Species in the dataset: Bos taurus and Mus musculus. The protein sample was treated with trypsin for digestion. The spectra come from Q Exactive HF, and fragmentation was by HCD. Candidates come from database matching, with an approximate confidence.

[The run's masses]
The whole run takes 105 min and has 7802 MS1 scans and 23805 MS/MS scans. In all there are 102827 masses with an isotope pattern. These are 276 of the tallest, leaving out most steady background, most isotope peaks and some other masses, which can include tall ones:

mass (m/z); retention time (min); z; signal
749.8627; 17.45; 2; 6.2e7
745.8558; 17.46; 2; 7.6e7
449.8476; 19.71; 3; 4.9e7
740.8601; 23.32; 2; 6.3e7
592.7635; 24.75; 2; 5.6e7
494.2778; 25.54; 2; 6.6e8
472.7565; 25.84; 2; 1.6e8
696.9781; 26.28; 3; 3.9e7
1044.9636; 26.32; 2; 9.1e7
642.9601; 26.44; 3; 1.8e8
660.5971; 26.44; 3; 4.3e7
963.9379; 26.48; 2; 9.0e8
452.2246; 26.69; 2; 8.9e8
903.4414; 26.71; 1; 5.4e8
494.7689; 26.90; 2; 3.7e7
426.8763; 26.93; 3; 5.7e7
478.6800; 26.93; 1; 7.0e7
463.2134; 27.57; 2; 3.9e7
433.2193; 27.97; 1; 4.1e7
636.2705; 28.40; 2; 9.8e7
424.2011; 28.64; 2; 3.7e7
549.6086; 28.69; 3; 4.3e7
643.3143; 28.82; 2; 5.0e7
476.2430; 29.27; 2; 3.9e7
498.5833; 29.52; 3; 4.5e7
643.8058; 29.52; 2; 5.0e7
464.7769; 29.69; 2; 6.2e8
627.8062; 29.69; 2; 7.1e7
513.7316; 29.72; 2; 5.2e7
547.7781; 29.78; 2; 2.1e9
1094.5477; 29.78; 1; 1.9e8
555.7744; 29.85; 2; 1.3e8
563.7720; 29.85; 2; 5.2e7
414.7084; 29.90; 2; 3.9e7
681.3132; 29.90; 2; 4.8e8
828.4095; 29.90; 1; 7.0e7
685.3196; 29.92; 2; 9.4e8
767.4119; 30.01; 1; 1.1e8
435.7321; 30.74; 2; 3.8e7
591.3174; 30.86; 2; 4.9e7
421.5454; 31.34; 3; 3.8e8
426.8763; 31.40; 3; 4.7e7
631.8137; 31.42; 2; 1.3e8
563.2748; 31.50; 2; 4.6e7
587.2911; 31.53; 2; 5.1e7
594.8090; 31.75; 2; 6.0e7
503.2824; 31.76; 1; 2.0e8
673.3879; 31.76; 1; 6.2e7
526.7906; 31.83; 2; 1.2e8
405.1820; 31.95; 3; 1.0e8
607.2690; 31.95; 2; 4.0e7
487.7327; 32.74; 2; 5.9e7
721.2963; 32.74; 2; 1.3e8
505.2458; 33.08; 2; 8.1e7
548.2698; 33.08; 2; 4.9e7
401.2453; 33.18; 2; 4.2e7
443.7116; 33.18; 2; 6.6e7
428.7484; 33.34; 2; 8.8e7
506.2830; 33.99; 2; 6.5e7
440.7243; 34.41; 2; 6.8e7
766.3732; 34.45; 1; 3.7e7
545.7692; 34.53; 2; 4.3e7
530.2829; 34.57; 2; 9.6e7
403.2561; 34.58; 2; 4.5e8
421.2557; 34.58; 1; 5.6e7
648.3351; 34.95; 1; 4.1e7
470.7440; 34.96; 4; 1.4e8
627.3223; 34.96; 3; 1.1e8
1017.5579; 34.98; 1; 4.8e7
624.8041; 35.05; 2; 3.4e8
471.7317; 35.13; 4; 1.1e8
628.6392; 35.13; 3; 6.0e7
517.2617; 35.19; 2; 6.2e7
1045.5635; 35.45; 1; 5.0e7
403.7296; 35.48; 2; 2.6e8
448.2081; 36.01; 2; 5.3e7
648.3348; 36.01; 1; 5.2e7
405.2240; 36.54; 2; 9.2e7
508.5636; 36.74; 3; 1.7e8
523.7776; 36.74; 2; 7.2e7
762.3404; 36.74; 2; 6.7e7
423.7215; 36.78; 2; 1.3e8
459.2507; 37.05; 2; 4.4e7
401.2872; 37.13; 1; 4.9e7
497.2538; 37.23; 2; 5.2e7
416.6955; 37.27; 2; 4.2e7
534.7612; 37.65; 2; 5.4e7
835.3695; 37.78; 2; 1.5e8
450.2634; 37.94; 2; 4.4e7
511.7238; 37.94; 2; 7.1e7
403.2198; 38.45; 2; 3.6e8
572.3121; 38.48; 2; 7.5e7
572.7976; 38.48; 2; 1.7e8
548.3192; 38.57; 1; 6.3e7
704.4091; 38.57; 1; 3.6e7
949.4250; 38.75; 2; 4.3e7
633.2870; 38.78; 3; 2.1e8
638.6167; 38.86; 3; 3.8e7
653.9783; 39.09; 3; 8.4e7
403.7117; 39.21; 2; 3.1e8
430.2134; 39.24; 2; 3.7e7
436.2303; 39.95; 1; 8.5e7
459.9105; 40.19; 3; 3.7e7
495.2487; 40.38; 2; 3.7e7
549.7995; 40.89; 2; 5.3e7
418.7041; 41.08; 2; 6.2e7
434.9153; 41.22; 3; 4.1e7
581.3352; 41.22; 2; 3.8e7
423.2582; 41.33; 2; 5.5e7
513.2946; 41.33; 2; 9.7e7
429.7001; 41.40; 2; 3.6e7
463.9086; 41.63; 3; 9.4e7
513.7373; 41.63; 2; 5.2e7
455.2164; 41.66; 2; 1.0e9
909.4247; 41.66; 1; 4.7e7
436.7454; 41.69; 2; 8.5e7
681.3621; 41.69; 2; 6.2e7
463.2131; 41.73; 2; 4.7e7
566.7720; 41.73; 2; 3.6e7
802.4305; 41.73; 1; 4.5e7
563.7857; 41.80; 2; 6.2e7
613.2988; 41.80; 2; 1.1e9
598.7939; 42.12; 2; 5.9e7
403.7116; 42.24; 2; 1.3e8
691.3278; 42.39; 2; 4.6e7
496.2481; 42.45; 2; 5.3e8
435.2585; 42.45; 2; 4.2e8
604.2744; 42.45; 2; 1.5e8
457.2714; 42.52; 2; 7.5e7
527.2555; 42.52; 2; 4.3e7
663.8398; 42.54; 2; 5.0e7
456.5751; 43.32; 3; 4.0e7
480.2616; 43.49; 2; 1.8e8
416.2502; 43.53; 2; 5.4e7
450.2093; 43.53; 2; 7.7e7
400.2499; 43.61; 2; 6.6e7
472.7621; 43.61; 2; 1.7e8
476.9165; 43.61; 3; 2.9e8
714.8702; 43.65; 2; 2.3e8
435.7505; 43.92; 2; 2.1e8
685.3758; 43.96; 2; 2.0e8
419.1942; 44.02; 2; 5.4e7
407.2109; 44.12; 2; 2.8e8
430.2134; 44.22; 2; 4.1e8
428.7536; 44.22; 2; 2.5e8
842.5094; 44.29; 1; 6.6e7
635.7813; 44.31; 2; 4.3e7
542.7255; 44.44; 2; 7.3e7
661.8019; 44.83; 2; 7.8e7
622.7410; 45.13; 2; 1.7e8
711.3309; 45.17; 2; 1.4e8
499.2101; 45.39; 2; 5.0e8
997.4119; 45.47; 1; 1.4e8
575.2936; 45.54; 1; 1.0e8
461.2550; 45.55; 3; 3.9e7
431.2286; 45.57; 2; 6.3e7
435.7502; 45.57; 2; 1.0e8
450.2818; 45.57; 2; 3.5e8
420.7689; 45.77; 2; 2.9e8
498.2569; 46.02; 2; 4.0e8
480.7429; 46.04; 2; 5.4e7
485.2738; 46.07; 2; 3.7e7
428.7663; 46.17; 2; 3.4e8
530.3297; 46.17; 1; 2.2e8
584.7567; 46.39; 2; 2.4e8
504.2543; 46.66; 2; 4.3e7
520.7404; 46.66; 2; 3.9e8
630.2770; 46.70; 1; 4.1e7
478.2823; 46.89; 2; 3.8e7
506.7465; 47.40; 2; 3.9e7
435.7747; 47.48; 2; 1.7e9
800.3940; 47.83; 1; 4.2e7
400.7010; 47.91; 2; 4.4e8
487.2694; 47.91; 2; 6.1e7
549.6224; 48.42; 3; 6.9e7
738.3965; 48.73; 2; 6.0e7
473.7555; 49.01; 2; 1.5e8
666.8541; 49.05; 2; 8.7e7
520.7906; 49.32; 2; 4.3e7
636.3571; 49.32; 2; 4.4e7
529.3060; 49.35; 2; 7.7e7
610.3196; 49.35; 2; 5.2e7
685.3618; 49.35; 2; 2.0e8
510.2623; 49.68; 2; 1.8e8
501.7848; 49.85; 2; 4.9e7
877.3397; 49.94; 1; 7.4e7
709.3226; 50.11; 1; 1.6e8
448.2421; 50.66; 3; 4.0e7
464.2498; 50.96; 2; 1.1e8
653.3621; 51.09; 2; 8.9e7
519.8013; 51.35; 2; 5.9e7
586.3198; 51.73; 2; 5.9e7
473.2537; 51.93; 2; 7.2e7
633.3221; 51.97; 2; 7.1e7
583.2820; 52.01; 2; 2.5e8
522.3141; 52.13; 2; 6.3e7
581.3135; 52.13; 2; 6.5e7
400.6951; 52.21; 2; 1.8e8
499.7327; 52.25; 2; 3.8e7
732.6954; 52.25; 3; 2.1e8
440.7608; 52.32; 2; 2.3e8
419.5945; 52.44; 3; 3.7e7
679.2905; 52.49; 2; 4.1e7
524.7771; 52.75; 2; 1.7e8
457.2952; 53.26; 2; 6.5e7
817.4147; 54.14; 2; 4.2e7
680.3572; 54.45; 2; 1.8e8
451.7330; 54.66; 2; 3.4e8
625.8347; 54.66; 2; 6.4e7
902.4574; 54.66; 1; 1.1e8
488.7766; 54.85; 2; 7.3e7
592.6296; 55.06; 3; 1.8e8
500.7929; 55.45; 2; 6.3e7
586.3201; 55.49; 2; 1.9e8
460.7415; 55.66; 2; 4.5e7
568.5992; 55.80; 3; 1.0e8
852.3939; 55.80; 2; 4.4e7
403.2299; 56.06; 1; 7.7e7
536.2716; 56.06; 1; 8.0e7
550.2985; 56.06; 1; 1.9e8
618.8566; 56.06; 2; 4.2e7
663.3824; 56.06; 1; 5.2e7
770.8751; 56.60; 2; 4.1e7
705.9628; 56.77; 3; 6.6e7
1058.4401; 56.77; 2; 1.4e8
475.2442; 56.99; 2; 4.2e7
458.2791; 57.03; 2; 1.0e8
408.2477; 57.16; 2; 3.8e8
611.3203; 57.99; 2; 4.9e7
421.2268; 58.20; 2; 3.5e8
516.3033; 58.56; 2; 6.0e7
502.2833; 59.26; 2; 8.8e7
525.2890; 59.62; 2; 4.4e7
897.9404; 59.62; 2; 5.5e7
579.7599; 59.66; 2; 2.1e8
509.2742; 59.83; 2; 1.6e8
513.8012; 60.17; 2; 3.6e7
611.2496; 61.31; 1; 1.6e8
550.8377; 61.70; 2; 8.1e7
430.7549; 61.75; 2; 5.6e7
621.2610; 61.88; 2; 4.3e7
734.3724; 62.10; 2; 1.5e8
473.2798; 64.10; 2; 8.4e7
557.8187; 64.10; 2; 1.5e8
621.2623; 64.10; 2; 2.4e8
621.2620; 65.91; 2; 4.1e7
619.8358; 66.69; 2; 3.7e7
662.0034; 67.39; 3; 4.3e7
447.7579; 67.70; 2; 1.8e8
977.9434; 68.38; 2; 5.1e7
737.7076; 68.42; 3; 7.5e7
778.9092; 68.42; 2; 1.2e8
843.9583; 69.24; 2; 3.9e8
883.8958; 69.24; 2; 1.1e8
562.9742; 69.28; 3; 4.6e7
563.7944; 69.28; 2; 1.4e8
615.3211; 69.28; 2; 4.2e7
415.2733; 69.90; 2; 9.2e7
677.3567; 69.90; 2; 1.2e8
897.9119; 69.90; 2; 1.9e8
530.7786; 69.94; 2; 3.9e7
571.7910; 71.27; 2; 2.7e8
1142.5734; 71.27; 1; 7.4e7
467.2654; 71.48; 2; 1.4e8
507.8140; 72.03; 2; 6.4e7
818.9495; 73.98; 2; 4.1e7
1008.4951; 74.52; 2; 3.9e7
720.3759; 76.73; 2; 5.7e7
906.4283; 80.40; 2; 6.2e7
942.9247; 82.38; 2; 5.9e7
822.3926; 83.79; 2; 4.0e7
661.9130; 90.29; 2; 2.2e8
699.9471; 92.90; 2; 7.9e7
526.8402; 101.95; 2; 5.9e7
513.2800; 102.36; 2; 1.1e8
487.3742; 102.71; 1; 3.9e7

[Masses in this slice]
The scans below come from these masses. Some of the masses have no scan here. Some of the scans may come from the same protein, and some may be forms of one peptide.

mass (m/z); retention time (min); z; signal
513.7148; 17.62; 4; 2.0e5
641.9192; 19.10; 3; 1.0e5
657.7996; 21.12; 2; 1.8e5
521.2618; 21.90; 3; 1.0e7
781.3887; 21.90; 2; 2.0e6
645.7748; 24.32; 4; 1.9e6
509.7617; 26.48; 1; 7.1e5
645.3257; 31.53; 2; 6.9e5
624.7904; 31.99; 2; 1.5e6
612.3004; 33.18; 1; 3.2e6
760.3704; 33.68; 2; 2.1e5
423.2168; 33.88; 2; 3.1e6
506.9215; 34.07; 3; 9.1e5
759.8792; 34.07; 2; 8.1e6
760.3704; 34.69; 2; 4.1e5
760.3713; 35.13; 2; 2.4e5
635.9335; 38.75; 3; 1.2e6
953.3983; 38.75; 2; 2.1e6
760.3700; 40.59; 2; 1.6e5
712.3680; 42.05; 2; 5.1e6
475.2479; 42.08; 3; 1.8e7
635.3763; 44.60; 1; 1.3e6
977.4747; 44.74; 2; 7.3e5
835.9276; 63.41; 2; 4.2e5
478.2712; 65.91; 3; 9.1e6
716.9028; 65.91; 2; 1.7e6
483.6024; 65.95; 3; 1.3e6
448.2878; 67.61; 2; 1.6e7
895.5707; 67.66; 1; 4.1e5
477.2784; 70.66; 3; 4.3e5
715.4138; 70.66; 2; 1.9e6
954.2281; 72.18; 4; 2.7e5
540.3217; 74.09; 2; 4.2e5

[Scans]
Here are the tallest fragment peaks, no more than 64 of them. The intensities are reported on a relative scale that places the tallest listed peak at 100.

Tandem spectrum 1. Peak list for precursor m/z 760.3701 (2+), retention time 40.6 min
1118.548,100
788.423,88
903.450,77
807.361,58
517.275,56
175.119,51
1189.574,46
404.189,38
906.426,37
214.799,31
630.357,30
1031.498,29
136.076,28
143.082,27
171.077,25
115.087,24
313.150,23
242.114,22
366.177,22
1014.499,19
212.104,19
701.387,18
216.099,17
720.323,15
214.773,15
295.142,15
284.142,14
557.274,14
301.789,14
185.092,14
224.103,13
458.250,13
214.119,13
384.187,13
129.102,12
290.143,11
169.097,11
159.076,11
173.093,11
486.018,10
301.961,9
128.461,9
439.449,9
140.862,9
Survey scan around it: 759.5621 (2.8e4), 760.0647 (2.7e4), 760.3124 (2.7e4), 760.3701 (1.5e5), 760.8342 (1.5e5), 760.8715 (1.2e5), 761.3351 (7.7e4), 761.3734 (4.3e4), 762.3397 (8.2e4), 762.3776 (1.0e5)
Matches:
1. AASTASQN[Deamidated]SAIINDR | secure, 99%
Fragment matches: 175.12 (y1); 290.14 (y2); 404.19 (y3); 517.28 (y4); 630.36 (y5); 701.39 (y6); 788.42 (y7); 903.45 (y8); 1031.50 (y9); 1118.55 (y10); 1189.57 (y11); 143.08 (b2); 1014.50 (y9-NH3); 212.10 (b3-H2O); 313.15 (b4-H2O); 384.19 (b5-H2O); 115.09 (a2); 159.08 (internal-AS); 173.09 (internal-TA); 216.10 (internal-SQ)

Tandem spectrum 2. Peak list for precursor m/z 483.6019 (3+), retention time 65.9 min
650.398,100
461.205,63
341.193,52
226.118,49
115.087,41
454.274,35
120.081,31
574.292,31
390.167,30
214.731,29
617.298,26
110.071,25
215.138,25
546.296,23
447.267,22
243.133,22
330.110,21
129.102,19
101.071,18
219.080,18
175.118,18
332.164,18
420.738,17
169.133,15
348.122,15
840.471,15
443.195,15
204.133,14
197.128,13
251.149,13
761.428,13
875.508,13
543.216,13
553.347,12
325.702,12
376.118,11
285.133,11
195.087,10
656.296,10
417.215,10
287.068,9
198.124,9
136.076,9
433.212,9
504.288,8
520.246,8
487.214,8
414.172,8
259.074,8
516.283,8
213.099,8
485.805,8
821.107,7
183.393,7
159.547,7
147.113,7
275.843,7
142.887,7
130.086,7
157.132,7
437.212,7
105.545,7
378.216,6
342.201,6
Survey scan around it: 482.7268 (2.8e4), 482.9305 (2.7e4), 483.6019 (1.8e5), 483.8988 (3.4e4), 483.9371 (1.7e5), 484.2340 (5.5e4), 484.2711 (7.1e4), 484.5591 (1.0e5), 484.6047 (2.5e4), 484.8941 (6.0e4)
Matches:
1. LEM[Oxidation]ALPQPVLHGK | secure, 99%
Fragment matches: 147.11 (y1); 204.13 (y2); 341.19 (y3); 454.27 (y4); 553.35 (y5); 650.40 (y6); 325.70 (y6^2+); 875.51 (y8); 243.13 (b2); 390.17 (b3); 461.21 (b4); 574.29 (b5); 129.10 (y1-H2O); 130.09 (y1-NH3); 761.43 (y7-NH3); 443.20 (b4-H2O); 215.14 (a2); 433.21 (a4); 546.30 (a5); 169.13 (internal-PV-CO); 195.09 (internal-HG); 197.13 (internal-PV); 198.12 (internal-PQ-CO); 219.08 (internal-M[Oxidation]A); 226.12 (internal-PQ); 251.15 (internal-LH); 330.11 (internal-EM[Oxidation]A-H2O); 332.16 (internal-M[Oxidation]AL); 348.12 (internal-EM[Oxidation]A); 447.27 (internal-PVLH); 101.07 (immonium Q); 110.07 (immonium H)

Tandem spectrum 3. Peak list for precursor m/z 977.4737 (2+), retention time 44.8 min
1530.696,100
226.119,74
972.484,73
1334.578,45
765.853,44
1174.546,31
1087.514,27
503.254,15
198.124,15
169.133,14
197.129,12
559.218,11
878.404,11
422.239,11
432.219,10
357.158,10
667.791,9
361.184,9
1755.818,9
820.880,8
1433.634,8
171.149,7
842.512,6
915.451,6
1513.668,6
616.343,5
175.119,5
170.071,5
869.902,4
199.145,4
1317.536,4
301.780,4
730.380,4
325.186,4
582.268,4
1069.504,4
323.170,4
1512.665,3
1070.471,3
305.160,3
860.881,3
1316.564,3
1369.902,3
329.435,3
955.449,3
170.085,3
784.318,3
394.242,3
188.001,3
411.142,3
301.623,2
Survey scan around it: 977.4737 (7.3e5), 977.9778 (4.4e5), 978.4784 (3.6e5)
Matches:
1. VVPQPVC[Carbamidomethyl]SN[Deamidated]GGQNLAAGER | secure, 99%
Fragment matches: 175.12 (y1); 361.18 (y3); 432.22 (y4); 503.25 (y5); 616.34 (y6); 730.38 (y7); 972.48 (y10); 1087.51 (y11); 1174.55 (y12); 1334.58 (y13); 667.79 (y13^2+); 1433.63 (y14); 1530.70 (y15); 765.85 (y15^2+); 1755.82 (y17); 878.40 (y17^2+); 199.15 (b2); 955.45 (y10-NH3); 1069.50 (y11-H2O); 1316.56 (y13-H2O); 1317.54 (y13-NH3); 1513.67 (y15-NH3); 820.88 (y16-H2O^2+); 869.90 (y17-NH3^2+); 171.15 (a2); 169.13 (internal-VP-CO); 197.13 (internal-VP); 198.12 (internal-PQ-CO); 226.12 (internal-PQ); 323.17 (internal-PQP); 325.19 (internal-VPQ); 357.16 (internal-PVC[Carbamidomethyl]); 422.24 (internal-VPQP); 559.22 (internal-PVC[Carbamidomethyl]SN[Deamidated]); 582.27 (internal-PQPVC[Carbamidomethyl])

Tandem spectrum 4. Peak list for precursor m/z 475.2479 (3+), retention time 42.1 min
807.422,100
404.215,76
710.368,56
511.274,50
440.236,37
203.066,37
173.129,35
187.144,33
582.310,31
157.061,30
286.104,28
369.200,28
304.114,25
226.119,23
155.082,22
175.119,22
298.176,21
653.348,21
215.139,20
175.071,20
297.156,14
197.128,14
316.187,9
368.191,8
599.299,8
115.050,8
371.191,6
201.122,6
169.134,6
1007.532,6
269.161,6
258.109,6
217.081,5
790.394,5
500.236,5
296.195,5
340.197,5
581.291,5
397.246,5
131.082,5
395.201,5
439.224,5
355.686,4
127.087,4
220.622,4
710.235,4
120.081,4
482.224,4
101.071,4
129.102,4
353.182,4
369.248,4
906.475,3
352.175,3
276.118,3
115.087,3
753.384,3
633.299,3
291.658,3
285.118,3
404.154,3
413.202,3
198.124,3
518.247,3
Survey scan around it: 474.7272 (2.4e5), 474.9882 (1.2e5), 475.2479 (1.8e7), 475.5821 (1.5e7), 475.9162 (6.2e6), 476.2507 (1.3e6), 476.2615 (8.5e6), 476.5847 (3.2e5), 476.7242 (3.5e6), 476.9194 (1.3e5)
Matches:
1. SDTLTVPGAAAAGHR | secure, 99%
Fragment matches: 175.12 (y1); 369.20 (y3); 440.24 (y4); 220.62 (y4^2+); 511.27 (y5); 582.31 (y6); 291.66 (y6^2+); 653.35 (y7); 710.37 (y8); 355.69 (y8^2+); 807.42 (y9); 404.22 (y9^2+); 1007.53 (y11); 203.07 (b2); 304.11 (b3); 518.25 (b5); 352.18 (y3-NH3); 790.39 (y9-NH3); 286.10 (b3-H2O); 500.24 (b5-H2O); 599.30 (b6-H2O); 753.38 (b8-H2O); 175.07 (a2); 276.12 (a3); 127.09 (internal-PG-CO); 155.08 (internal-PG); 169.13 (internal-VP-CO); 173.13 (internal-TV-CO); 187.14 (internal-TL-CO); 197.13 (internal-VP); 201.12 (internal-TV); 215.14 (internal-TL); 217.08 (internal-DT); 226.12 (internal-PGA); 297.16 (internal-PGAA); 298.18 (internal-TVP); 316.19 (internal-TLT); 368.19 (internal-PGAAA)

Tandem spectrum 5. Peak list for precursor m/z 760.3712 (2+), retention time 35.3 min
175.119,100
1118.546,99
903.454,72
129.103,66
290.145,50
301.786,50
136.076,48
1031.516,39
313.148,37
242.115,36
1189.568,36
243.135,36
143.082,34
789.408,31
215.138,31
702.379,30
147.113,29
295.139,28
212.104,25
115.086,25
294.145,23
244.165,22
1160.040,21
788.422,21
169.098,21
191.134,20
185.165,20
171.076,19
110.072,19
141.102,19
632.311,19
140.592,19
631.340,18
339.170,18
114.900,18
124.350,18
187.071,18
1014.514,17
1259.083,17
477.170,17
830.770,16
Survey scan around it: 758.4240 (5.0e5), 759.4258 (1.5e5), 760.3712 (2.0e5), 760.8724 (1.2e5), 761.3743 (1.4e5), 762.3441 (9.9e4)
Same precursor as scan 1, but 5 min earlier. A modification may sit on another residue here, which would move the fragments between the two sites. Recurring here: that scan's b2, y1, y2, y8, y9, y10 and y11.
Matches:
1. AASTASQNSAIIN[Deamidated]DR | secure, 98%
Fragment matches: 175.12 (y1); 290.15 (y2); 631.34 (y5); 702.38 (y6); 789.41 (y7); 903.45 (y8); 1031.52 (y9); 1118.55 (y10); 1189.57 (y11); 143.08 (b2); 212.10 (b3-H2O); 313.15 (b4-H2O); 115.09 (a2)

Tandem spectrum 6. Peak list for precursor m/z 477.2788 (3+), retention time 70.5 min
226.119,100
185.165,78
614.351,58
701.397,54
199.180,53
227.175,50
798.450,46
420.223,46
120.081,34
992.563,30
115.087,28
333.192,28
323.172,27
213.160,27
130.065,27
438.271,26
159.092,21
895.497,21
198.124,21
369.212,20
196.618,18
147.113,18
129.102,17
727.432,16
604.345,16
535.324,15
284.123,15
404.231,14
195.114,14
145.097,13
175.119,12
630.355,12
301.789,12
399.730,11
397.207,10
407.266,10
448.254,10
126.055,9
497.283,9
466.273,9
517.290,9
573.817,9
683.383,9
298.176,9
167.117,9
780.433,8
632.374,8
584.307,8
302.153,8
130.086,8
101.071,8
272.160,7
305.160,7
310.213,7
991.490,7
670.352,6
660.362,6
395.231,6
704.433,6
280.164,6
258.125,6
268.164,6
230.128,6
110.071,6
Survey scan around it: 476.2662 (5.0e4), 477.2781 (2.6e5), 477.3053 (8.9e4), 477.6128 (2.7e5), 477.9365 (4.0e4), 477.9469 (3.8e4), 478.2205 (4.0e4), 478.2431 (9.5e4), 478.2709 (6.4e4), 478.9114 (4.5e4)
Matches:
1. VLPQPPPPSLAWK | secure, 99%
Fragment matches: 147.11 (y1); 333.19 (y2); 404.23 (y3); 604.35 (y5); 701.40 (y6); 798.45 (y7); 399.73 (y7^2+); 895.50 (y8); 448.25 (y8^2+); 992.56 (y9); 213.16 (b2); 310.21 (b3); 438.27 (b4); 535.32 (b5); 632.37 (b6); 129.10 (y1-H2O); 130.09 (y1-NH3); 683.38 (y6-H2O); 780.43 (y7-H2O); 185.17 (a2); 272.16 (internal-SLA); 280.16 (internal-PSL-H2O); 298.18 (internal-PSL); 323.17 (internal-PQP); 369.21 (internal-PSLA); 395.23 (internal-PPSL); 420.22 (internal-PQPP); 101.07 (immonium Q); 159.09 (immonium W)

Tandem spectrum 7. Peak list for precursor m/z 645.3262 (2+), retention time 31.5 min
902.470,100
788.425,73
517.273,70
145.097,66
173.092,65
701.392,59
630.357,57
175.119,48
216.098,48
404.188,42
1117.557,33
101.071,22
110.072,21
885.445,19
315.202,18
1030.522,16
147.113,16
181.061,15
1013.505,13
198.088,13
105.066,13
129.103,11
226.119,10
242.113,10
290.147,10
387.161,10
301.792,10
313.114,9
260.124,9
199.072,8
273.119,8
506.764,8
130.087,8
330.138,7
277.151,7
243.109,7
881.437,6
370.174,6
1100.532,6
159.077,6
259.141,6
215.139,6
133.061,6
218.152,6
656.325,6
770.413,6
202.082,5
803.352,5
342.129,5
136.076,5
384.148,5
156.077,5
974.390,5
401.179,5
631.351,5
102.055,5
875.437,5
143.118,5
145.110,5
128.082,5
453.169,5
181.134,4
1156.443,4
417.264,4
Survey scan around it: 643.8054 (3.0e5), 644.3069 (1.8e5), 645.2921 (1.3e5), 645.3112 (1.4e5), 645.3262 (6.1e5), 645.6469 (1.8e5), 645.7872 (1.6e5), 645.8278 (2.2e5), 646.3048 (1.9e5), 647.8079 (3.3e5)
Compared with scan 1, this peptide measures about 230.09 Da lighter. Shared peaks include scan 1's y1, y2, y3, y4, y5, y6 and y7.
Matches:
1. TASQNSAIINDR | secure, 99%
Fragment matches: 175.12 (y1); 290.15 (y2); 404.19 (y3); 517.27 (y4); 630.36 (y5); 701.39 (y6); 788.43 (y7); 902.47 (y8); 1030.52 (y9); 1117.56 (y10); 173.09 (b2); 260.12 (b3); 273.12 (y2-NH3); 387.16 (y3-NH3); 770.41 (y7-H2O); 885.45 (y8-NH3); 1013.51 (y9-NH3); 506.76 (y9-H2O^2+); 1100.53 (y10-NH3); 242.11 (b3-H2O); 370.17 (b4-H2O); 145.10 (a2); 159.08 (internal-AS); 198.09 (internal-SQ-H2O); 202.08 (internal-NS); 216.10 (internal-SQ); 243.11 (internal-QN); 330.14 (internal-SQN); 401.18 (internal-ASQN); 101.07 (immonium Q)

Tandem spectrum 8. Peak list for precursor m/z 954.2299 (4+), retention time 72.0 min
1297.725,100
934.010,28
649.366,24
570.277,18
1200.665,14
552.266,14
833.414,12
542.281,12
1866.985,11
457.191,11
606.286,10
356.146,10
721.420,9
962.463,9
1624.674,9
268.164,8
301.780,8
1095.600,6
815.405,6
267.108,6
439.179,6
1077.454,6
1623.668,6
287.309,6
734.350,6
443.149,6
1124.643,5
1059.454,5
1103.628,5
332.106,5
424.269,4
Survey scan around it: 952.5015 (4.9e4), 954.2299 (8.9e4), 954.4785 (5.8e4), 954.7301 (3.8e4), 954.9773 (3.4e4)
Matches:
1. EHPELQVEDTDADSGPLIPEETLPPPERPPPSPVK isolated at M+1 | probable, 90%
Fragment matches: 721.42 (y7); 1103.63 (y10); 1200.67 (y11); 1297.73 (y12); 649.37 (y12^2+); 1866.99 (y17); 934.01 (y17^2+); 1095.60 (y20^2+); 267.11 (b2); 606.29 (b5); 734.35 (b6); 833.41 (b7); 962.46 (b8); 1623.67 (b15); 815.41 (b7-H2O); 1059.45 (b9-H2O); 268.16 (internal-GPL); 332.11 (internal-DTD); 356.15 (internal-PEE); 457.19 (internal-PEET); 570.28 (internal-PEETL); 1624.67 (b15 iso1)

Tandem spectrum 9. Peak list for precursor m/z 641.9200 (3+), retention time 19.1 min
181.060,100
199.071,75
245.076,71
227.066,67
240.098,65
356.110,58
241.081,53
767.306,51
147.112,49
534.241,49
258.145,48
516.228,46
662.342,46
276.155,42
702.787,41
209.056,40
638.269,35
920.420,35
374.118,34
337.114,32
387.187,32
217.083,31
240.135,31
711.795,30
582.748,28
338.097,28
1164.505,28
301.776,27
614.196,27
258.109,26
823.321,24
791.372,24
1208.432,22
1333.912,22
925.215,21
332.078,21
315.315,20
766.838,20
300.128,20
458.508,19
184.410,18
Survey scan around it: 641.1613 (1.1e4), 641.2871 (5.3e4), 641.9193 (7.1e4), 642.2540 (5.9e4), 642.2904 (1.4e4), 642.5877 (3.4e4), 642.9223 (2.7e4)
Matches:
1. EDEQEEDEEEKEEEK | secure, 99%
Fragment matches: 147.11 (y1); 276.16 (y2); 534.24 (y4); 662.34 (y5); 791.37 (y6); 920.42 (y7); 1164.51 (y9); 582.75 (y9^2+); 711.80 (y11^2+); 245.08 (b2); 374.12 (b3); 258.15 (y2-H2O); 387.19 (y3-H2O); 516.23 (y4-H2O); 638.27 (y10-H2O^2+); 702.79 (y11-H2O^2+); 767.31 (y12-NH3^2+); 227.07 (b2-H2O); 356.11 (b3-H2O); 614.20 (b5-NH3); 217.08 (a2); 240.10 (internal-EQ-H2O); 258.11 (internal-EQ)

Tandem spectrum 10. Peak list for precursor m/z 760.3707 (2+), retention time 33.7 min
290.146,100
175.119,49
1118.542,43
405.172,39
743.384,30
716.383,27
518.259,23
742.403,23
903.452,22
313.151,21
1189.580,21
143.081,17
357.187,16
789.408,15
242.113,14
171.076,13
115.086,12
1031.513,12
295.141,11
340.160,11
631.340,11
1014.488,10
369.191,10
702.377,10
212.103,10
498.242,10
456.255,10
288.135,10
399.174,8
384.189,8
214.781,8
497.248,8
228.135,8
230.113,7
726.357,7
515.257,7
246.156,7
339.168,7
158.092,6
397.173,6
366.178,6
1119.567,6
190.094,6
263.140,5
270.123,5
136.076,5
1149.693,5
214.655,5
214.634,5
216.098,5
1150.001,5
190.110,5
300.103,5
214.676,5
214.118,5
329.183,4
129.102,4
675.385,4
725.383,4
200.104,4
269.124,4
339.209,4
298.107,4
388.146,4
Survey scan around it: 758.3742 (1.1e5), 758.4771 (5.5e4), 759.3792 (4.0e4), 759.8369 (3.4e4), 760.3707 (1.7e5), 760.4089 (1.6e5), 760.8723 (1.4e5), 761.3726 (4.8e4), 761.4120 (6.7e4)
The same precursor as scan 5, but 2 min earlier. Shared peaks include scan 5's y2, y5, y6, y7, y8, y9, y10 and y11.
Matches:
1. AASTASQNSAIIN[Deamidated]DR | secure, 99%
Fragment matches: 175.12 (y1); 290.15 (y2); 405.17 (y3); 518.26 (y4); 631.34 (y5); 702.38 (y6); 789.41 (y7); 903.45 (y8); 1031.51 (y9); 1118.54 (y10); 1189.58 (y11); 143.08 (b2); 230.11 (b3); 158.09 (y1-NH3); 388.15 (y3-NH3); 1014.49 (y9-NH3); 212.10 (b3-H2O); 313.15 (b4-H2O); 384.19 (b5-H2O); 115.09 (a2); 216.10 (internal-SQ)

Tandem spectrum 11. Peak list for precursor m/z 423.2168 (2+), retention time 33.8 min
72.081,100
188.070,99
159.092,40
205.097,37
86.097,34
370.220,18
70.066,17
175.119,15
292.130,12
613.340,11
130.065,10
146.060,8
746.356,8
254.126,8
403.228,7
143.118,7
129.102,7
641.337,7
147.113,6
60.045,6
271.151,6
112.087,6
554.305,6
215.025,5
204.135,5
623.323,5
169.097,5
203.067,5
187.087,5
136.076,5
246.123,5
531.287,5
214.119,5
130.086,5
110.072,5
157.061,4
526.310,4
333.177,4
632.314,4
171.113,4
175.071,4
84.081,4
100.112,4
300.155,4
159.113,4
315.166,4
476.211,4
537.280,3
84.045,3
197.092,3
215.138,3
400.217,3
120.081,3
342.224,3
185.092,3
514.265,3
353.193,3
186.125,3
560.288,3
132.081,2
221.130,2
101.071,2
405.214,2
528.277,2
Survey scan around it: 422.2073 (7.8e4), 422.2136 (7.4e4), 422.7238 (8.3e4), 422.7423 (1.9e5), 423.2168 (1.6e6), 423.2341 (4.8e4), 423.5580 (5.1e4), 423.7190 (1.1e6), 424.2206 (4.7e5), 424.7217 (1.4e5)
Matches:
1. VNRPSSW | probable, 95%
Fragment matches: 205.10 (y1); 292.13 (y2); 476.21 (y4); 632.31 (y5); 746.36 (y6); 214.12 (b2); 370.22 (b3); 554.31 (b5); 641.34 (b6); 187.09 (y1-H2O); 197.09 (b2-NH3); 353.19 (b3-NH3); 537.28 (b5-NH3); 623.32 (b6-H2O); 186.13 (a2); 342.22 (a3); 526.31 (a5); 613.34 (a6); 157.06 (internal-SS-H2O); 175.07 (internal-SS); 185.09 (internal-PS); 271.15 (internal-NR); 60.05 (immonium S); 70.07 (immonium P); 72.08 (immonium V); 112.09 (immonium R-NH3); 159.09 (immonium W)

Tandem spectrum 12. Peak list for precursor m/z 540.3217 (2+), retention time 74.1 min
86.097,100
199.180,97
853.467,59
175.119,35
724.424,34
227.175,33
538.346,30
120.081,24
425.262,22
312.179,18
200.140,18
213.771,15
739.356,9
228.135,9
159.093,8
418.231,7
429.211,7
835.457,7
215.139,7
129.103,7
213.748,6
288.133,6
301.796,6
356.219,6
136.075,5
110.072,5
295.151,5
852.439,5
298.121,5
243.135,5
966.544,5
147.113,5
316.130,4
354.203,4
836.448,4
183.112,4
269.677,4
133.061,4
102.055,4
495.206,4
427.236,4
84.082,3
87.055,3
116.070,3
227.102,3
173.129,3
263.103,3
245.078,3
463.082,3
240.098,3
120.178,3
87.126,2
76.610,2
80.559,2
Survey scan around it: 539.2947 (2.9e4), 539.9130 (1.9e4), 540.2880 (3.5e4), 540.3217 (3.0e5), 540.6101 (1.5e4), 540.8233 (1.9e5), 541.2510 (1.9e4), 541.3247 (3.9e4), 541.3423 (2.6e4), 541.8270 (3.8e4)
Matches:
1. LIEWLLHR | secure, 99%
Fragment matches: 175.12 (y1); 312.18 (y2); 425.26 (y3); 538.35 (y4); 269.68 (y4^2+); 724.42 (y5); 853.47 (y6); 427.24 (y6^2+); 966.54 (y7); 227.18 (b2); 356.22 (b3); 295.15 (y2-NH3); 354.20 (y5-NH3^2+); 835.46 (y6-H2O); 836.45 (y6-NH3); 418.23 (y6-H2O^2+); 199.18 (a2); 215.14 (internal-IE-CO); 243.14 (internal-IE); 288.13 (internal-EW-CO); 298.12 (internal-EW-H2O); 316.13 (internal-EW); 429.21 (internal-IEW); 86.10 (immonium L/I); 102.06 (immonium E); 110.07 (immonium H); 159.09 (immonium W)

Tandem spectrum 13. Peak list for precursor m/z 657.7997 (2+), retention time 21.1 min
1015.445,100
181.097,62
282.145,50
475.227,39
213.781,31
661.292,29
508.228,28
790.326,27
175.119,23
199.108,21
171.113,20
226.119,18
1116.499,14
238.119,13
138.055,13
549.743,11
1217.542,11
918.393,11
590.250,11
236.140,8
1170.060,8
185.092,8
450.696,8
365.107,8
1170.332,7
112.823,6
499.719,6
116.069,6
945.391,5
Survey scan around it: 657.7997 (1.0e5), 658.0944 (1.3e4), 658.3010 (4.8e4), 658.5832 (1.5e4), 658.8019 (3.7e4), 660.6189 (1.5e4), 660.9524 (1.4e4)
Matches:
1. PTTPQEADGQDR | secure, 99%
Fragment matches: 175.12 (y1); 475.23 (y4); 590.25 (y5); 661.29 (y6); 790.33 (y7); 918.39 (y8); 1015.45 (y9); 508.23 (y9^2+); 1116.50 (y10); 1217.54 (y11); 199.11 (b2); 450.70 (y8-H2O^2+); 499.72 (y9-NH3^2+); 549.74 (y10-H2O^2+); 181.10 (b2-H2O); 282.15 (b3-H2O); 171.11 (a2); 226.12 (internal-PQ)

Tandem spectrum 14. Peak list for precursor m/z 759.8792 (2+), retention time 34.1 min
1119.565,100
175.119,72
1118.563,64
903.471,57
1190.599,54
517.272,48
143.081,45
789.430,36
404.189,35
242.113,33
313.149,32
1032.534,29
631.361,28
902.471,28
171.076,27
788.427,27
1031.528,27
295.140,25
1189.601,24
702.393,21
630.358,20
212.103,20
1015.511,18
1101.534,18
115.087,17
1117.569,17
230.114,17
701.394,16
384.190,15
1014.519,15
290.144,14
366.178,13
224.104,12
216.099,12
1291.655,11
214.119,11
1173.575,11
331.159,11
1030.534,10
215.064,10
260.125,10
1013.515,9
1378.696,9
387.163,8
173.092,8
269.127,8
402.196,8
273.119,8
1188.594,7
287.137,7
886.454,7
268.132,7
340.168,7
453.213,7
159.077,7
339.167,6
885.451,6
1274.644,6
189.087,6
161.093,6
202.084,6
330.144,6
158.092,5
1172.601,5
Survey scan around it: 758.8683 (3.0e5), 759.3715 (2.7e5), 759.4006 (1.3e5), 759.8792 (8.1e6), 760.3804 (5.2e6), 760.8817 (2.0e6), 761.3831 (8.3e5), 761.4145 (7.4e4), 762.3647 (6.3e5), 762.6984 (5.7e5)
Compared with scan 1, this peptide measures about 0.98 Da lighter. The peaks in common include scan 1's b2, y1, y2, y3, y4, y5, y6 and y7. Shifted by that mass: that scan's y8 to 902.47, y9 to 1030.53, y10 to 1117.57, y11 to 1188.59.
Matches:
1. AASTASQNSAIINDR | secure, 99%
Fragment matches: 175.12 (y1); 290.14 (y2); 404.19 (y3); 517.27 (y4); 630.36 (y5); 701.39 (y6); 788.43 (y7); 902.47 (y8); 1030.53 (y9); 1117.57 (y10); 1188.59 (y11); 143.08 (b2); 230.11 (b3); 331.16 (b4); 402.20 (b5); 158.09 (y1-NH3); 273.12 (y2-NH3); 387.16 (y3-NH3); 885.45 (y8-NH3); 212.10 (b3-H2O); 313.15 (b4-H2O); 384.19 (b5-H2O); 115.09 (a2); 242.11 (internal-AST-H2O); 260.13 (internal-AST); 269.13 (internal-ASQ-H2O); 287.14 (internal-ASQ); 330.14 (internal-SQN)

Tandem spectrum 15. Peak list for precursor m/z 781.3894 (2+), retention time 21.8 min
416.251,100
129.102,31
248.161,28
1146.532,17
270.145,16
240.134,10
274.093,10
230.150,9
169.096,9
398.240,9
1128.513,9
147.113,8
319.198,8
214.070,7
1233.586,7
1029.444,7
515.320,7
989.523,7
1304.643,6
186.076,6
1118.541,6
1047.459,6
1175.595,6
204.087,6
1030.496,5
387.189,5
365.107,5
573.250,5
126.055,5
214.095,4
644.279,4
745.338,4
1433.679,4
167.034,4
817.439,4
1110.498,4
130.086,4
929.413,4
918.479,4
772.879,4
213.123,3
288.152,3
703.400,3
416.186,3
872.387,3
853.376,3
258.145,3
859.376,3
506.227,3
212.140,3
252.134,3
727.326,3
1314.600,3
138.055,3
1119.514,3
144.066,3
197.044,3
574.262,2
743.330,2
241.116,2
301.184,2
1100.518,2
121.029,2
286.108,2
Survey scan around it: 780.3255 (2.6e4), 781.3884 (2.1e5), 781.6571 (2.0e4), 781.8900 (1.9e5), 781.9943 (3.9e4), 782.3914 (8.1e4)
Matches:
1. KEEGEATNSTVPATK | secure, 99%
Fragment matches: 147.11 (y1); 248.16 (y2); 319.20 (y3); 416.25 (y4); 515.32 (y5); 703.40 (y7); 817.44 (y8); 918.48 (y9); 989.52 (y10); 1175.60 (y12); 1304.64 (y13); 1433.68 (y14); 258.15 (b2); 387.19 (b3); 573.25 (b5); 644.28 (b6); 745.34 (b7); 859.38 (b8); 1047.46 (b10); 1146.53 (b11); 1314.60 (b13); 129.10 (y1-H2O); 130.09 (y1-NH3); 301.18 (y3-H2O); 398.24 (y4-H2O); 240.13 (b2-H2O); 241.12 (b2-NH3); 727.33 (b7-H2O); 1029.44 (b10-H2O); 1128.51 (b11-H2O); 230.15 (a2); 1118.54 (a11); 772.88 (p-NH3^2+); 169.10 (internal-PA); 252.13 (internal-PAT-H2O); 270.15 (internal-PAT)

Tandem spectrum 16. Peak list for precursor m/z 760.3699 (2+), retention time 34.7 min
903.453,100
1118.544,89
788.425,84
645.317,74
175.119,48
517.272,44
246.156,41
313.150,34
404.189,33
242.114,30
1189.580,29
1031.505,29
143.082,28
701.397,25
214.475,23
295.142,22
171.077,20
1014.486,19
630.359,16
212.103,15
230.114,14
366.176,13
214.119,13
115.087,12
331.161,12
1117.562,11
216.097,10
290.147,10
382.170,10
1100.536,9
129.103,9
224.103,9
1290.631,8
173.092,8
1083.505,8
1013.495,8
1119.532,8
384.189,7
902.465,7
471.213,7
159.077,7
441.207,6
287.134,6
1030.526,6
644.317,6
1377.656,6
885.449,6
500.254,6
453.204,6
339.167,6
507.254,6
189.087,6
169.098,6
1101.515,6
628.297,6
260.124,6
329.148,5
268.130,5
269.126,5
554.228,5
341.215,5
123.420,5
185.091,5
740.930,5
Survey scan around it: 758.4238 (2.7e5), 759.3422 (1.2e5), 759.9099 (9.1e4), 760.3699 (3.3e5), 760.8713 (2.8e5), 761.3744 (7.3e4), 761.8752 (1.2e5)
The same precursor as scan 1, but 6 min earlier. The peaks in common include scan 1's y4, y5, y6, y7, y8, y9, y10 and y11.
Matches:
1. AASTASQN[Deamidated]SAIINDR | secure, 98%
Fragment matches: 175.12 (y1); 290.15 (y2); 404.19 (y3); 517.27 (y4); 630.36 (y5); 701.40 (y6); 788.43 (y7); 903.45 (y8); 1031.51 (y9); 1118.54 (y10); 1189.58 (y11); 1290.63 (y12); 1377.66 (y13); 143.08 (b2); 230.11 (b3); 331.16 (b4); 885.45 (y8-H2O); 1013.50 (y9-H2O); 1014.49 (y9-NH3); 507.25 (y9-H2O^2+); 1100.54 (y10-H2O); 1101.52 (y10-NH3); 212.10 (b3-H2O); 313.15 (b4-H2O); 384.19 (b5-H2O); 115.09 (a2); 159.08 (internal-AS); 171.08 (internal-ST-H2O); 173.09 (internal-TA); 189.09 (internal-ST); 216.10 (internal-SQ); 242.11 (internal-AST-H2O); 260.12 (internal-AST); 269.13 (internal-ASQ-H2O); 287.13 (internal-ASQ)

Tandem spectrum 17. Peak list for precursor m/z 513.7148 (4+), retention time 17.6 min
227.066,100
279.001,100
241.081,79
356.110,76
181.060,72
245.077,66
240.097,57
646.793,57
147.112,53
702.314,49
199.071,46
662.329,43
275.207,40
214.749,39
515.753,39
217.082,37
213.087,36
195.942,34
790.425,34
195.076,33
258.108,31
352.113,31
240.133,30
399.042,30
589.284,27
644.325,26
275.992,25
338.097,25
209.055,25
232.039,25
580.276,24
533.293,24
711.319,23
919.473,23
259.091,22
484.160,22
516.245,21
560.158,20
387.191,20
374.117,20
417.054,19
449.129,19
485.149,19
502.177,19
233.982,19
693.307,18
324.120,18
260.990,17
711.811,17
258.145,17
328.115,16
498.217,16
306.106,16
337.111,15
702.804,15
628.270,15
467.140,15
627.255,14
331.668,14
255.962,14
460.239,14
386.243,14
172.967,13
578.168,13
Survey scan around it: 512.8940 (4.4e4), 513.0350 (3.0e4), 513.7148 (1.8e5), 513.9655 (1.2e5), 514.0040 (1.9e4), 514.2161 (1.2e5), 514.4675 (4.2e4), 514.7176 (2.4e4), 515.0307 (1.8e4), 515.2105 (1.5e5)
Relative to scan 9, the neutral mass is about 128.09 Da heavier. Recurring here: that scan's b2, b3 and y1. Moved by the same mass, divided by the ion's charge: scan 9's y4 to 662.33 (y5 here), y5 to 790.43 (y6 here), y6 to 919.47 (y7 here), y9^2+ to 646.79 (y10^2+ here).
Matches:
1. EDEQEEDEEEKEEEKK | secure, 99%
Fragment matches: 147.11 (y1); 275.21 (y2); 533.29 (y4); 662.33 (y5); 331.67 (y5^2+); 790.43 (y6); 919.47 (y7); 460.24 (y7^2+); 589.28 (y9^2+); 646.79 (y10^2+); 711.32 (y11^2+); 245.08 (b2); 374.12 (b3); 502.18 (b4); 386.24 (y3-H2O); 258.15 (y4-H2O^2+); 644.33 (y5-H2O); 515.75 (y8-H2O^2+); 516.25 (y8-NH3^2+); 580.28 (y9-H2O^2+); 702.31 (y11-H2O^2+); 702.80 (y11-NH3^2+); 227.07 (b2-H2O); 356.11 (b3-H2O); 484.16 (b4-H2O); 485.15 (b4-NH3); 217.08 (a2); 240.10 (internal-EQ-H2O); 241.08 (internal-EE-H2O); 258.11 (internal-EQ); 259.09 (internal-EE)

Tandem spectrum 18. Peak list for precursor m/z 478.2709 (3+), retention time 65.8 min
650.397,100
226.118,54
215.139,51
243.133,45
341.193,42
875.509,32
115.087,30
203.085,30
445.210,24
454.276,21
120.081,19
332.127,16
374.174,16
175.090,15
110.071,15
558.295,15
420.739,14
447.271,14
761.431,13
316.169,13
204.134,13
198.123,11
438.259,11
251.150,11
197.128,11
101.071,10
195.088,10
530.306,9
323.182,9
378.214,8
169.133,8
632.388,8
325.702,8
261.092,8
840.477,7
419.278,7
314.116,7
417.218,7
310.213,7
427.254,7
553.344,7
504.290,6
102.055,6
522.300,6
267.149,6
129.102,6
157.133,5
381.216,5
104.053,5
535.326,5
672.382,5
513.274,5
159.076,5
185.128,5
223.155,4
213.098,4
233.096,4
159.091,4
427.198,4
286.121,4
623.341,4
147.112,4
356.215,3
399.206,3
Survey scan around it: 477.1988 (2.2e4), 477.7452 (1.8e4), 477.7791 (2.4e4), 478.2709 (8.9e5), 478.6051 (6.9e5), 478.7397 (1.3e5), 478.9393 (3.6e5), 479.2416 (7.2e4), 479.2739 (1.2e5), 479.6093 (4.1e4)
Compared with scan 2, the neutral mass is about 15.99 Da lighter. Recurring here: that scan's y1, y2, y3, y4, y5, y6, y6^2+ and y8. Shifted by that mass: scan 2's b3 to 374.17, b4 to 445.21, b5 to 558.30.
Matches:
1. LEMALPQPVLHGK | secure, 99%
Fragment matches: 147.11 (y1); 204.13 (y2); 341.19 (y3); 454.28 (y4); 553.34 (y5); 650.40 (y6); 325.70 (y6^2+); 875.51 (y8); 438.26 (y8^2+); 243.13 (b2); 374.17 (b3); 445.21 (b4); 558.30 (b5); 129.10 (y1-H2O); 323.18 (y3-H2O); 761.43 (y7-NH3); 381.22 (y7-NH3^2+); 427.20 (b4-H2O); 215.14 (a2); 417.22 (a4); 157.13 (internal-AL-CO); 169.13 (internal-PV-CO); 175.09 (internal-MA-CO); 185.13 (internal-AL); 195.09 (internal-HG); 197.13 (internal-PV); 198.12 (internal-PQ-CO); 203.09 (internal-MA); 223.16 (internal-LH-CO); 226.12 (internal-PQ); 233.10 (internal-EM-CO); 251.15 (internal-LH); 261.09 (internal-EM); 310.21 (internal-PVL); 314.12 (internal-EMA-H2O); 316.17 (internal-MAL); 332.13 (internal-EMA); 447.27 (internal-PVLH); 504.29 (internal-PVLHG); 535.33 (internal-PQPVL); 672.38 (internal-PQPVLH); 101.07 (immonium Q); 102.06 (immonium E); 104.05 (immonium M); 110.07 (immonium H)

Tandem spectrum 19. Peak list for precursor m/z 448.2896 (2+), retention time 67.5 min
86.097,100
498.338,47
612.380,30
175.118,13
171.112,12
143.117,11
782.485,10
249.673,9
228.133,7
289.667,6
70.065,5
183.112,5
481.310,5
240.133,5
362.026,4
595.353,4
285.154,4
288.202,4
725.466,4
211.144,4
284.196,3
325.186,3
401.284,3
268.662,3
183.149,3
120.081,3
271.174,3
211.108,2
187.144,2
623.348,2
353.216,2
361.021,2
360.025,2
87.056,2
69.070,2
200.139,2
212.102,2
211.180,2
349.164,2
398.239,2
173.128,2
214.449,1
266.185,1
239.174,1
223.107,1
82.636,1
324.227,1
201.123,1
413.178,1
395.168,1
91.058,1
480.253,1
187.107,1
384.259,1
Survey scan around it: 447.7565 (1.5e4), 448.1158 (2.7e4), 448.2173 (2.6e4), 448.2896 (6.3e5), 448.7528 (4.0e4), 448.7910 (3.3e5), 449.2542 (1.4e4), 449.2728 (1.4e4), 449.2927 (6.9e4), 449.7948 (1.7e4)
Matches:
1. LGINPLLR | secure, 99%
Fragment matches: 175.12 (y1); 288.20 (y2); 401.28 (y3); 498.34 (y4); 249.67 (y4^2+); 612.38 (y5); 725.47 (y6); 782.49 (y7); 171.11 (b2); 284.20 (b3); 398.24 (b4); 271.17 (y2-NH3); 384.26 (y3-NH3); 481.31 (y4-NH3); 595.35 (y5-NH3); 266.19 (b3-H2O); 143.12 (a2); 183.15 (internal-PL-CO); 200.14 (internal-IN-CO); 211.14 (internal-PL); 212.10 (internal-NP); 228.13 (internal-IN); 285.15 (internal-GIN); 324.23 (internal-PLL); 325.19 (internal-INP); 70.07 (immonium P); 86.10 (immonium L/I); 87.06 (immonium N)

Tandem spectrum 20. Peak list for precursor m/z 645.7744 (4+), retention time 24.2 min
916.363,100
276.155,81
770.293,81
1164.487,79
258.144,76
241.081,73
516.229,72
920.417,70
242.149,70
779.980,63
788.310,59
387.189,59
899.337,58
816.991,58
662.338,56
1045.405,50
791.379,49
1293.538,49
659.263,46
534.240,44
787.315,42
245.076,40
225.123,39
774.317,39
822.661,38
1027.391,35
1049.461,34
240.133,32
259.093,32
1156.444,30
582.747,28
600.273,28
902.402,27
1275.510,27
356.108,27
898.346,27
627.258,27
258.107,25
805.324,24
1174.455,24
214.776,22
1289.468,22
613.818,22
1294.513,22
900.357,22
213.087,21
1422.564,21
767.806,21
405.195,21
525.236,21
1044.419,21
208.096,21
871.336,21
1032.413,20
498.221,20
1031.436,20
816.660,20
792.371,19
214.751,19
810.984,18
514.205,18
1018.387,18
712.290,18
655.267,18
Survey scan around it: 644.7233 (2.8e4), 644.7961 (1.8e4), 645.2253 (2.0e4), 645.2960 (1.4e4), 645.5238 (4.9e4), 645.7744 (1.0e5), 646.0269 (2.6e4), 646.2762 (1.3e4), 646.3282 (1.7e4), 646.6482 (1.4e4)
Matches:
1. IQEEREDEQEEDEEEKEEEK isolated at M+1 | secure, 99%
Fragment matches: 276.16 (y2); 405.20 (y3); 534.24 (y4); 662.34 (y5); 791.38 (y6); 920.42 (y7); 1049.46 (y8); 525.24 (y8^2+); 1164.49 (y9); 582.75 (y9^2+); 1293.54 (y10); 1422.56 (y11); 779.98 (y18^3+); 822.66 (y19^3+); 242.15 (b2); 258.14 (y2-H2O); 387.19 (y3-H2O); 516.23 (y4-H2O); 902.40 (y7-H2O); 1275.51 (y10-H2O); 225.12 (b2-NH3); 241.08 (internal-EE-H2O); 245.08 (internal-ED); 258.11 (internal-QE); 259.09 (internal-EE)

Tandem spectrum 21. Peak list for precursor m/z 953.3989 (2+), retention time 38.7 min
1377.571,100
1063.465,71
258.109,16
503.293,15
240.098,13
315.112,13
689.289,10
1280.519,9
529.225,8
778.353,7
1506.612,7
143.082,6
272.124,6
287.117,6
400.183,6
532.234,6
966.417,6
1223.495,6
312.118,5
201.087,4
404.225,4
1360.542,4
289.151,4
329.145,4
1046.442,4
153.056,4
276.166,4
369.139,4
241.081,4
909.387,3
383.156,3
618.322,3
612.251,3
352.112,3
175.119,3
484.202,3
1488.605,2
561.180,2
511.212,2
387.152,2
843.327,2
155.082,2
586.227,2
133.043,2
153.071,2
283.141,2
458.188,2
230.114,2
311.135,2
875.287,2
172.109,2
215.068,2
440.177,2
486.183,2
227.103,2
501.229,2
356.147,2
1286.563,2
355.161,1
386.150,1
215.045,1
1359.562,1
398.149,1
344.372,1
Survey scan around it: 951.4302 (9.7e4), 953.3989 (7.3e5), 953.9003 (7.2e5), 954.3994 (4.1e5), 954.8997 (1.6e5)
Matches:
1. AAEQEPGC[Carbamidomethyl]PGMC[Carbamidomethyl]DVQTR | secure, 99%
Fragment matches: 175.12 (y1); 276.17 (y2); 404.23 (y3); 503.29 (y4); 618.32 (y5); 778.35 (y6); 909.39 (y7); 966.42 (y8); 1063.47 (y9); 532.23 (y9^2+); 1223.50 (y10); 612.25 (y10^2+); 1280.52 (y11); 1377.57 (y12); 689.29 (y12^2+); 1506.61 (y13); 143.08 (b2); 272.12 (b3); 400.18 (b4); 529.23 (b5); 843.33 (b8); 1046.44 (y9-NH3); 1359.56 (y12-H2O); 1360.54 (y12-NH3); 1488.61 (y13-H2O); 383.16 (b4-NH3); 511.21 (b5-H2O); 501.23 (a5); 155.08 (internal-PG); 201.09 (internal-AE); 227.10 (internal-EP); 230.11 (internal-QT); 240.10 (internal-EQ-H2O); 258.11 (internal-EQ); 311.14 (internal-AEQ-H2O); 315.11 (internal-PGC[Carbamidomethyl]); 329.15 (internal-AEQ); 355.16 (internal-QEP); 369.14 (internal-EQE-H2O); 387.15 (internal-EQE); 458.19 (internal-AEQE); 484.20 (internal-EQEP); 561.18 (internal-PGMC[Carbamidomethyl]D); 133.04 (immonium C(cam))

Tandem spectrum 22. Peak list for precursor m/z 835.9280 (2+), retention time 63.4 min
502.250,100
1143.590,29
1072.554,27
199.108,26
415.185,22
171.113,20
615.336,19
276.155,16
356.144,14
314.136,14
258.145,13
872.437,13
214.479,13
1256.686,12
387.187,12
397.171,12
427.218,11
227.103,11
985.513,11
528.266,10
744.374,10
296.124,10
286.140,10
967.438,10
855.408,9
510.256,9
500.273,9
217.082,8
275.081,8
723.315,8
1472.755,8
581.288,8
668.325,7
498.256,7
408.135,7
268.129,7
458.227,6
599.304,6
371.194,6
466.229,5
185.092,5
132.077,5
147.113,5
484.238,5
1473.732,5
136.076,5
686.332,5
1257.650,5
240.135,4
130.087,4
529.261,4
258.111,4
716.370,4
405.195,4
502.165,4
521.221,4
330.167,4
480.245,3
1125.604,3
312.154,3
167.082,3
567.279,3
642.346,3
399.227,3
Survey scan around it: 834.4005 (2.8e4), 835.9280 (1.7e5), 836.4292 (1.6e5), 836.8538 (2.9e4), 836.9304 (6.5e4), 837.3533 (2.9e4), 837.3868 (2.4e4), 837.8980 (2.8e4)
Matches:
1. TPSELASIQELPEEK | secure, 99%
Fragment matches: 147.11 (y1); 276.16 (y2); 405.20 (y3); 502.25 (y4); 615.34 (y5); 744.37 (y6); 872.44 (y7); 985.51 (y8); 1072.55 (y9); 1143.59 (y10); 1256.69 (y11); 1472.76 (y13); 199.11 (b2); 286.14 (b3); 415.19 (b4); 528.27 (b5); 599.30 (b6); 686.33 (b7); 130.09 (y1-NH3); 387.19 (y3-H2O); 484.24 (y4-H2O); 855.41 (y7-NH3); 268.13 (b3-H2O); 397.17 (b4-H2O); 510.26 (b5-H2O); 581.29 (b6-H2O); 668.33 (b7-H2O); 171.11 (a2); 258.15 (a3); 500.27 (a5); 167.08 (internal-PS-H2O); 185.09 (internal-PS); 217.08 (internal-SE); 227.10 (internal-PE); 258.11 (internal-QE); 296.12 (internal-PSE-H2O); 312.15 (internal-SEL-H2O); 314.14 (internal-PSE); 330.17 (internal-SEL); 356.14 (internal-PEE); 371.19 (internal-IQE); 427.22 (internal-PSEL); 458.23 (internal-SIQE); 498.26 (internal-PSELA)

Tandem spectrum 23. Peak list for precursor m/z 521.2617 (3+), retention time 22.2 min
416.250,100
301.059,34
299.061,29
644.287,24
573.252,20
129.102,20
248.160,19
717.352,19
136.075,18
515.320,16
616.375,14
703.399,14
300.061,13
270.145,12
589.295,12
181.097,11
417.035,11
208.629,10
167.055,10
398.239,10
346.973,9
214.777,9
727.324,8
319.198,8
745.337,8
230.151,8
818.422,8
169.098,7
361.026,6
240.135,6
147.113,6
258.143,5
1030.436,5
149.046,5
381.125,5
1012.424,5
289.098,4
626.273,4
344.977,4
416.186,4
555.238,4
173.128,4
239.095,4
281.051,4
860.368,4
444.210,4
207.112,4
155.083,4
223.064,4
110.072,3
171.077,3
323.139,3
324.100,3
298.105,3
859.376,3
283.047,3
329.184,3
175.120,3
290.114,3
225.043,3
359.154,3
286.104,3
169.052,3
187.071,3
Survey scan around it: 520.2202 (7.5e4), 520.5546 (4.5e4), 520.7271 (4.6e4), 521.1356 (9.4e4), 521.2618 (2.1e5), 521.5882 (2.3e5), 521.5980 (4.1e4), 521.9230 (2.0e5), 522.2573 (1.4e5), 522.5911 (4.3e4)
Same neutral mass as scan 15, in a different charge state and at about the same time. The peaks in common include that scan's b7, b8, y1, y2, y3, y4, y5 and y7.
Matches:
1. KEEGEATNSTVPATK | secure, 99%
Fragment matches: 147.11 (y1); 248.16 (y2); 319.20 (y3); 416.25 (y4); 208.63 (y4^2+); 515.32 (y5); 616.38 (y6); 703.40 (y7); 258.14 (b2); 444.21 (b4); 573.25 (b5); 644.29 (b6); 745.34 (b7); 859.38 (b8); 129.10 (y1-H2O); 398.24 (y4-H2O); 240.14 (b2-H2O); 555.24 (b5-H2O); 626.27 (b6-H2O); 727.32 (b7-H2O); 1030.44 (b10-NH3); 230.15 (a2); 169.10 (internal-PA); 187.07 (internal-EG); 270.15 (internal-PAT); 359.15 (internal-GEAT)

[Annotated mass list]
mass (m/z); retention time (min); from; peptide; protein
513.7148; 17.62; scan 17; EDEQEEDEEEKEEEKK; Cngb1
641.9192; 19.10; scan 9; EDEQEEDEEEKEEEK; Cngb1
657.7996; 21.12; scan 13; PTTPQEADGQDR; Cngb1
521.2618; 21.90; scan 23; KEEGEATNSTVPATK; Cngb1
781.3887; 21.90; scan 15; KEEGEATNSTVPATK; Cngb1
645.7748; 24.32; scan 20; IQEEREDEQEEDEEEKEEEK isolated at M+1; Cngb1
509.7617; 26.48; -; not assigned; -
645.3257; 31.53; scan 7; TASQNSAIINDR; Cngb1
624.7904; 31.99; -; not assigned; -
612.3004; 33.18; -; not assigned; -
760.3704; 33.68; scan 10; AASTASQNSAIIN[Deamidated]DR; Cngb1
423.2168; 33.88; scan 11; VNRPSSW; Cngb1
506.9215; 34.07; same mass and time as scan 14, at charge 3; AASTASQNSAIINDR; Cngb1
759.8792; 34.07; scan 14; AASTASQNSAIINDR; Cngb1
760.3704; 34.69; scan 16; AASTASQN[Deamidated]SAIINDR; Cngb1
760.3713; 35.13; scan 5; AASTASQNSAIIN[Deamidated]DR; Cngb1
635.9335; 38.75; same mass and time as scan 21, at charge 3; AAEQEPGC[Carbamidomethyl]PGMC[Carbamidomethyl]DVQTR; a variant or close relative of Cngb1
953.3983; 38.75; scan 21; AAEQEPGC[Carbamidomethyl]PGMC[Carbamidomethyl]DVQTR; a variant or close relative of Cngb1
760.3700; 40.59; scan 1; AASTASQN[Deamidated]SAIINDR; Cngb1
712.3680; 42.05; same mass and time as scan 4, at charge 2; SDTLTVPGAAAAGHR; Cngb1
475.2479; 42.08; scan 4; SDTLTVPGAAAAGHR; Cngb1
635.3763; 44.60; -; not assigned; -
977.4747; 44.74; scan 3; VVPQPVC[Carbamidomethyl]SN[Deamidated]GGQNLAAGER; Cngb1
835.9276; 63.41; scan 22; TPSELASIQELPEEK; Cngb1
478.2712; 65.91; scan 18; LEMALPQPVLHGK; Cngb1
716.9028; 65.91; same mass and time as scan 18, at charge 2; LEMALPQPVLHGK; Cngb1
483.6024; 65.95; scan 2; LEM[Oxidation]ALPQPVLHGK; Cngb1
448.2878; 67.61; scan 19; LGINPLLR; Cngb1
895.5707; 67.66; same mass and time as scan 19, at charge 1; LGINPLLR; Cngb1
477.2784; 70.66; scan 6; VLPQPPPPSLAWK; Cngb1
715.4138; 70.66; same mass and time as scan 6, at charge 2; VLPQPPPPSLAWK; Cngb1
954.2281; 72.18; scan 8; EHPELQVEDTDADSGPLIPEETLPPPERPPPSPVK isolated at M+1; Cngb1
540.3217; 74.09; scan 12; LIEWLLHR; Cngb1

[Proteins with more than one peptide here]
- Scans 1, 2, 3, 4, 5, 6, 7, 8, 9, 10, 11, 12, 13, 14, 15, 16, 17, 18, 19, 20, 21, 22 and 23: 17 peptides of Cyclic nucleotide-gated channel beta-1 (Cngb1, E1AZ71) or of its close relatives.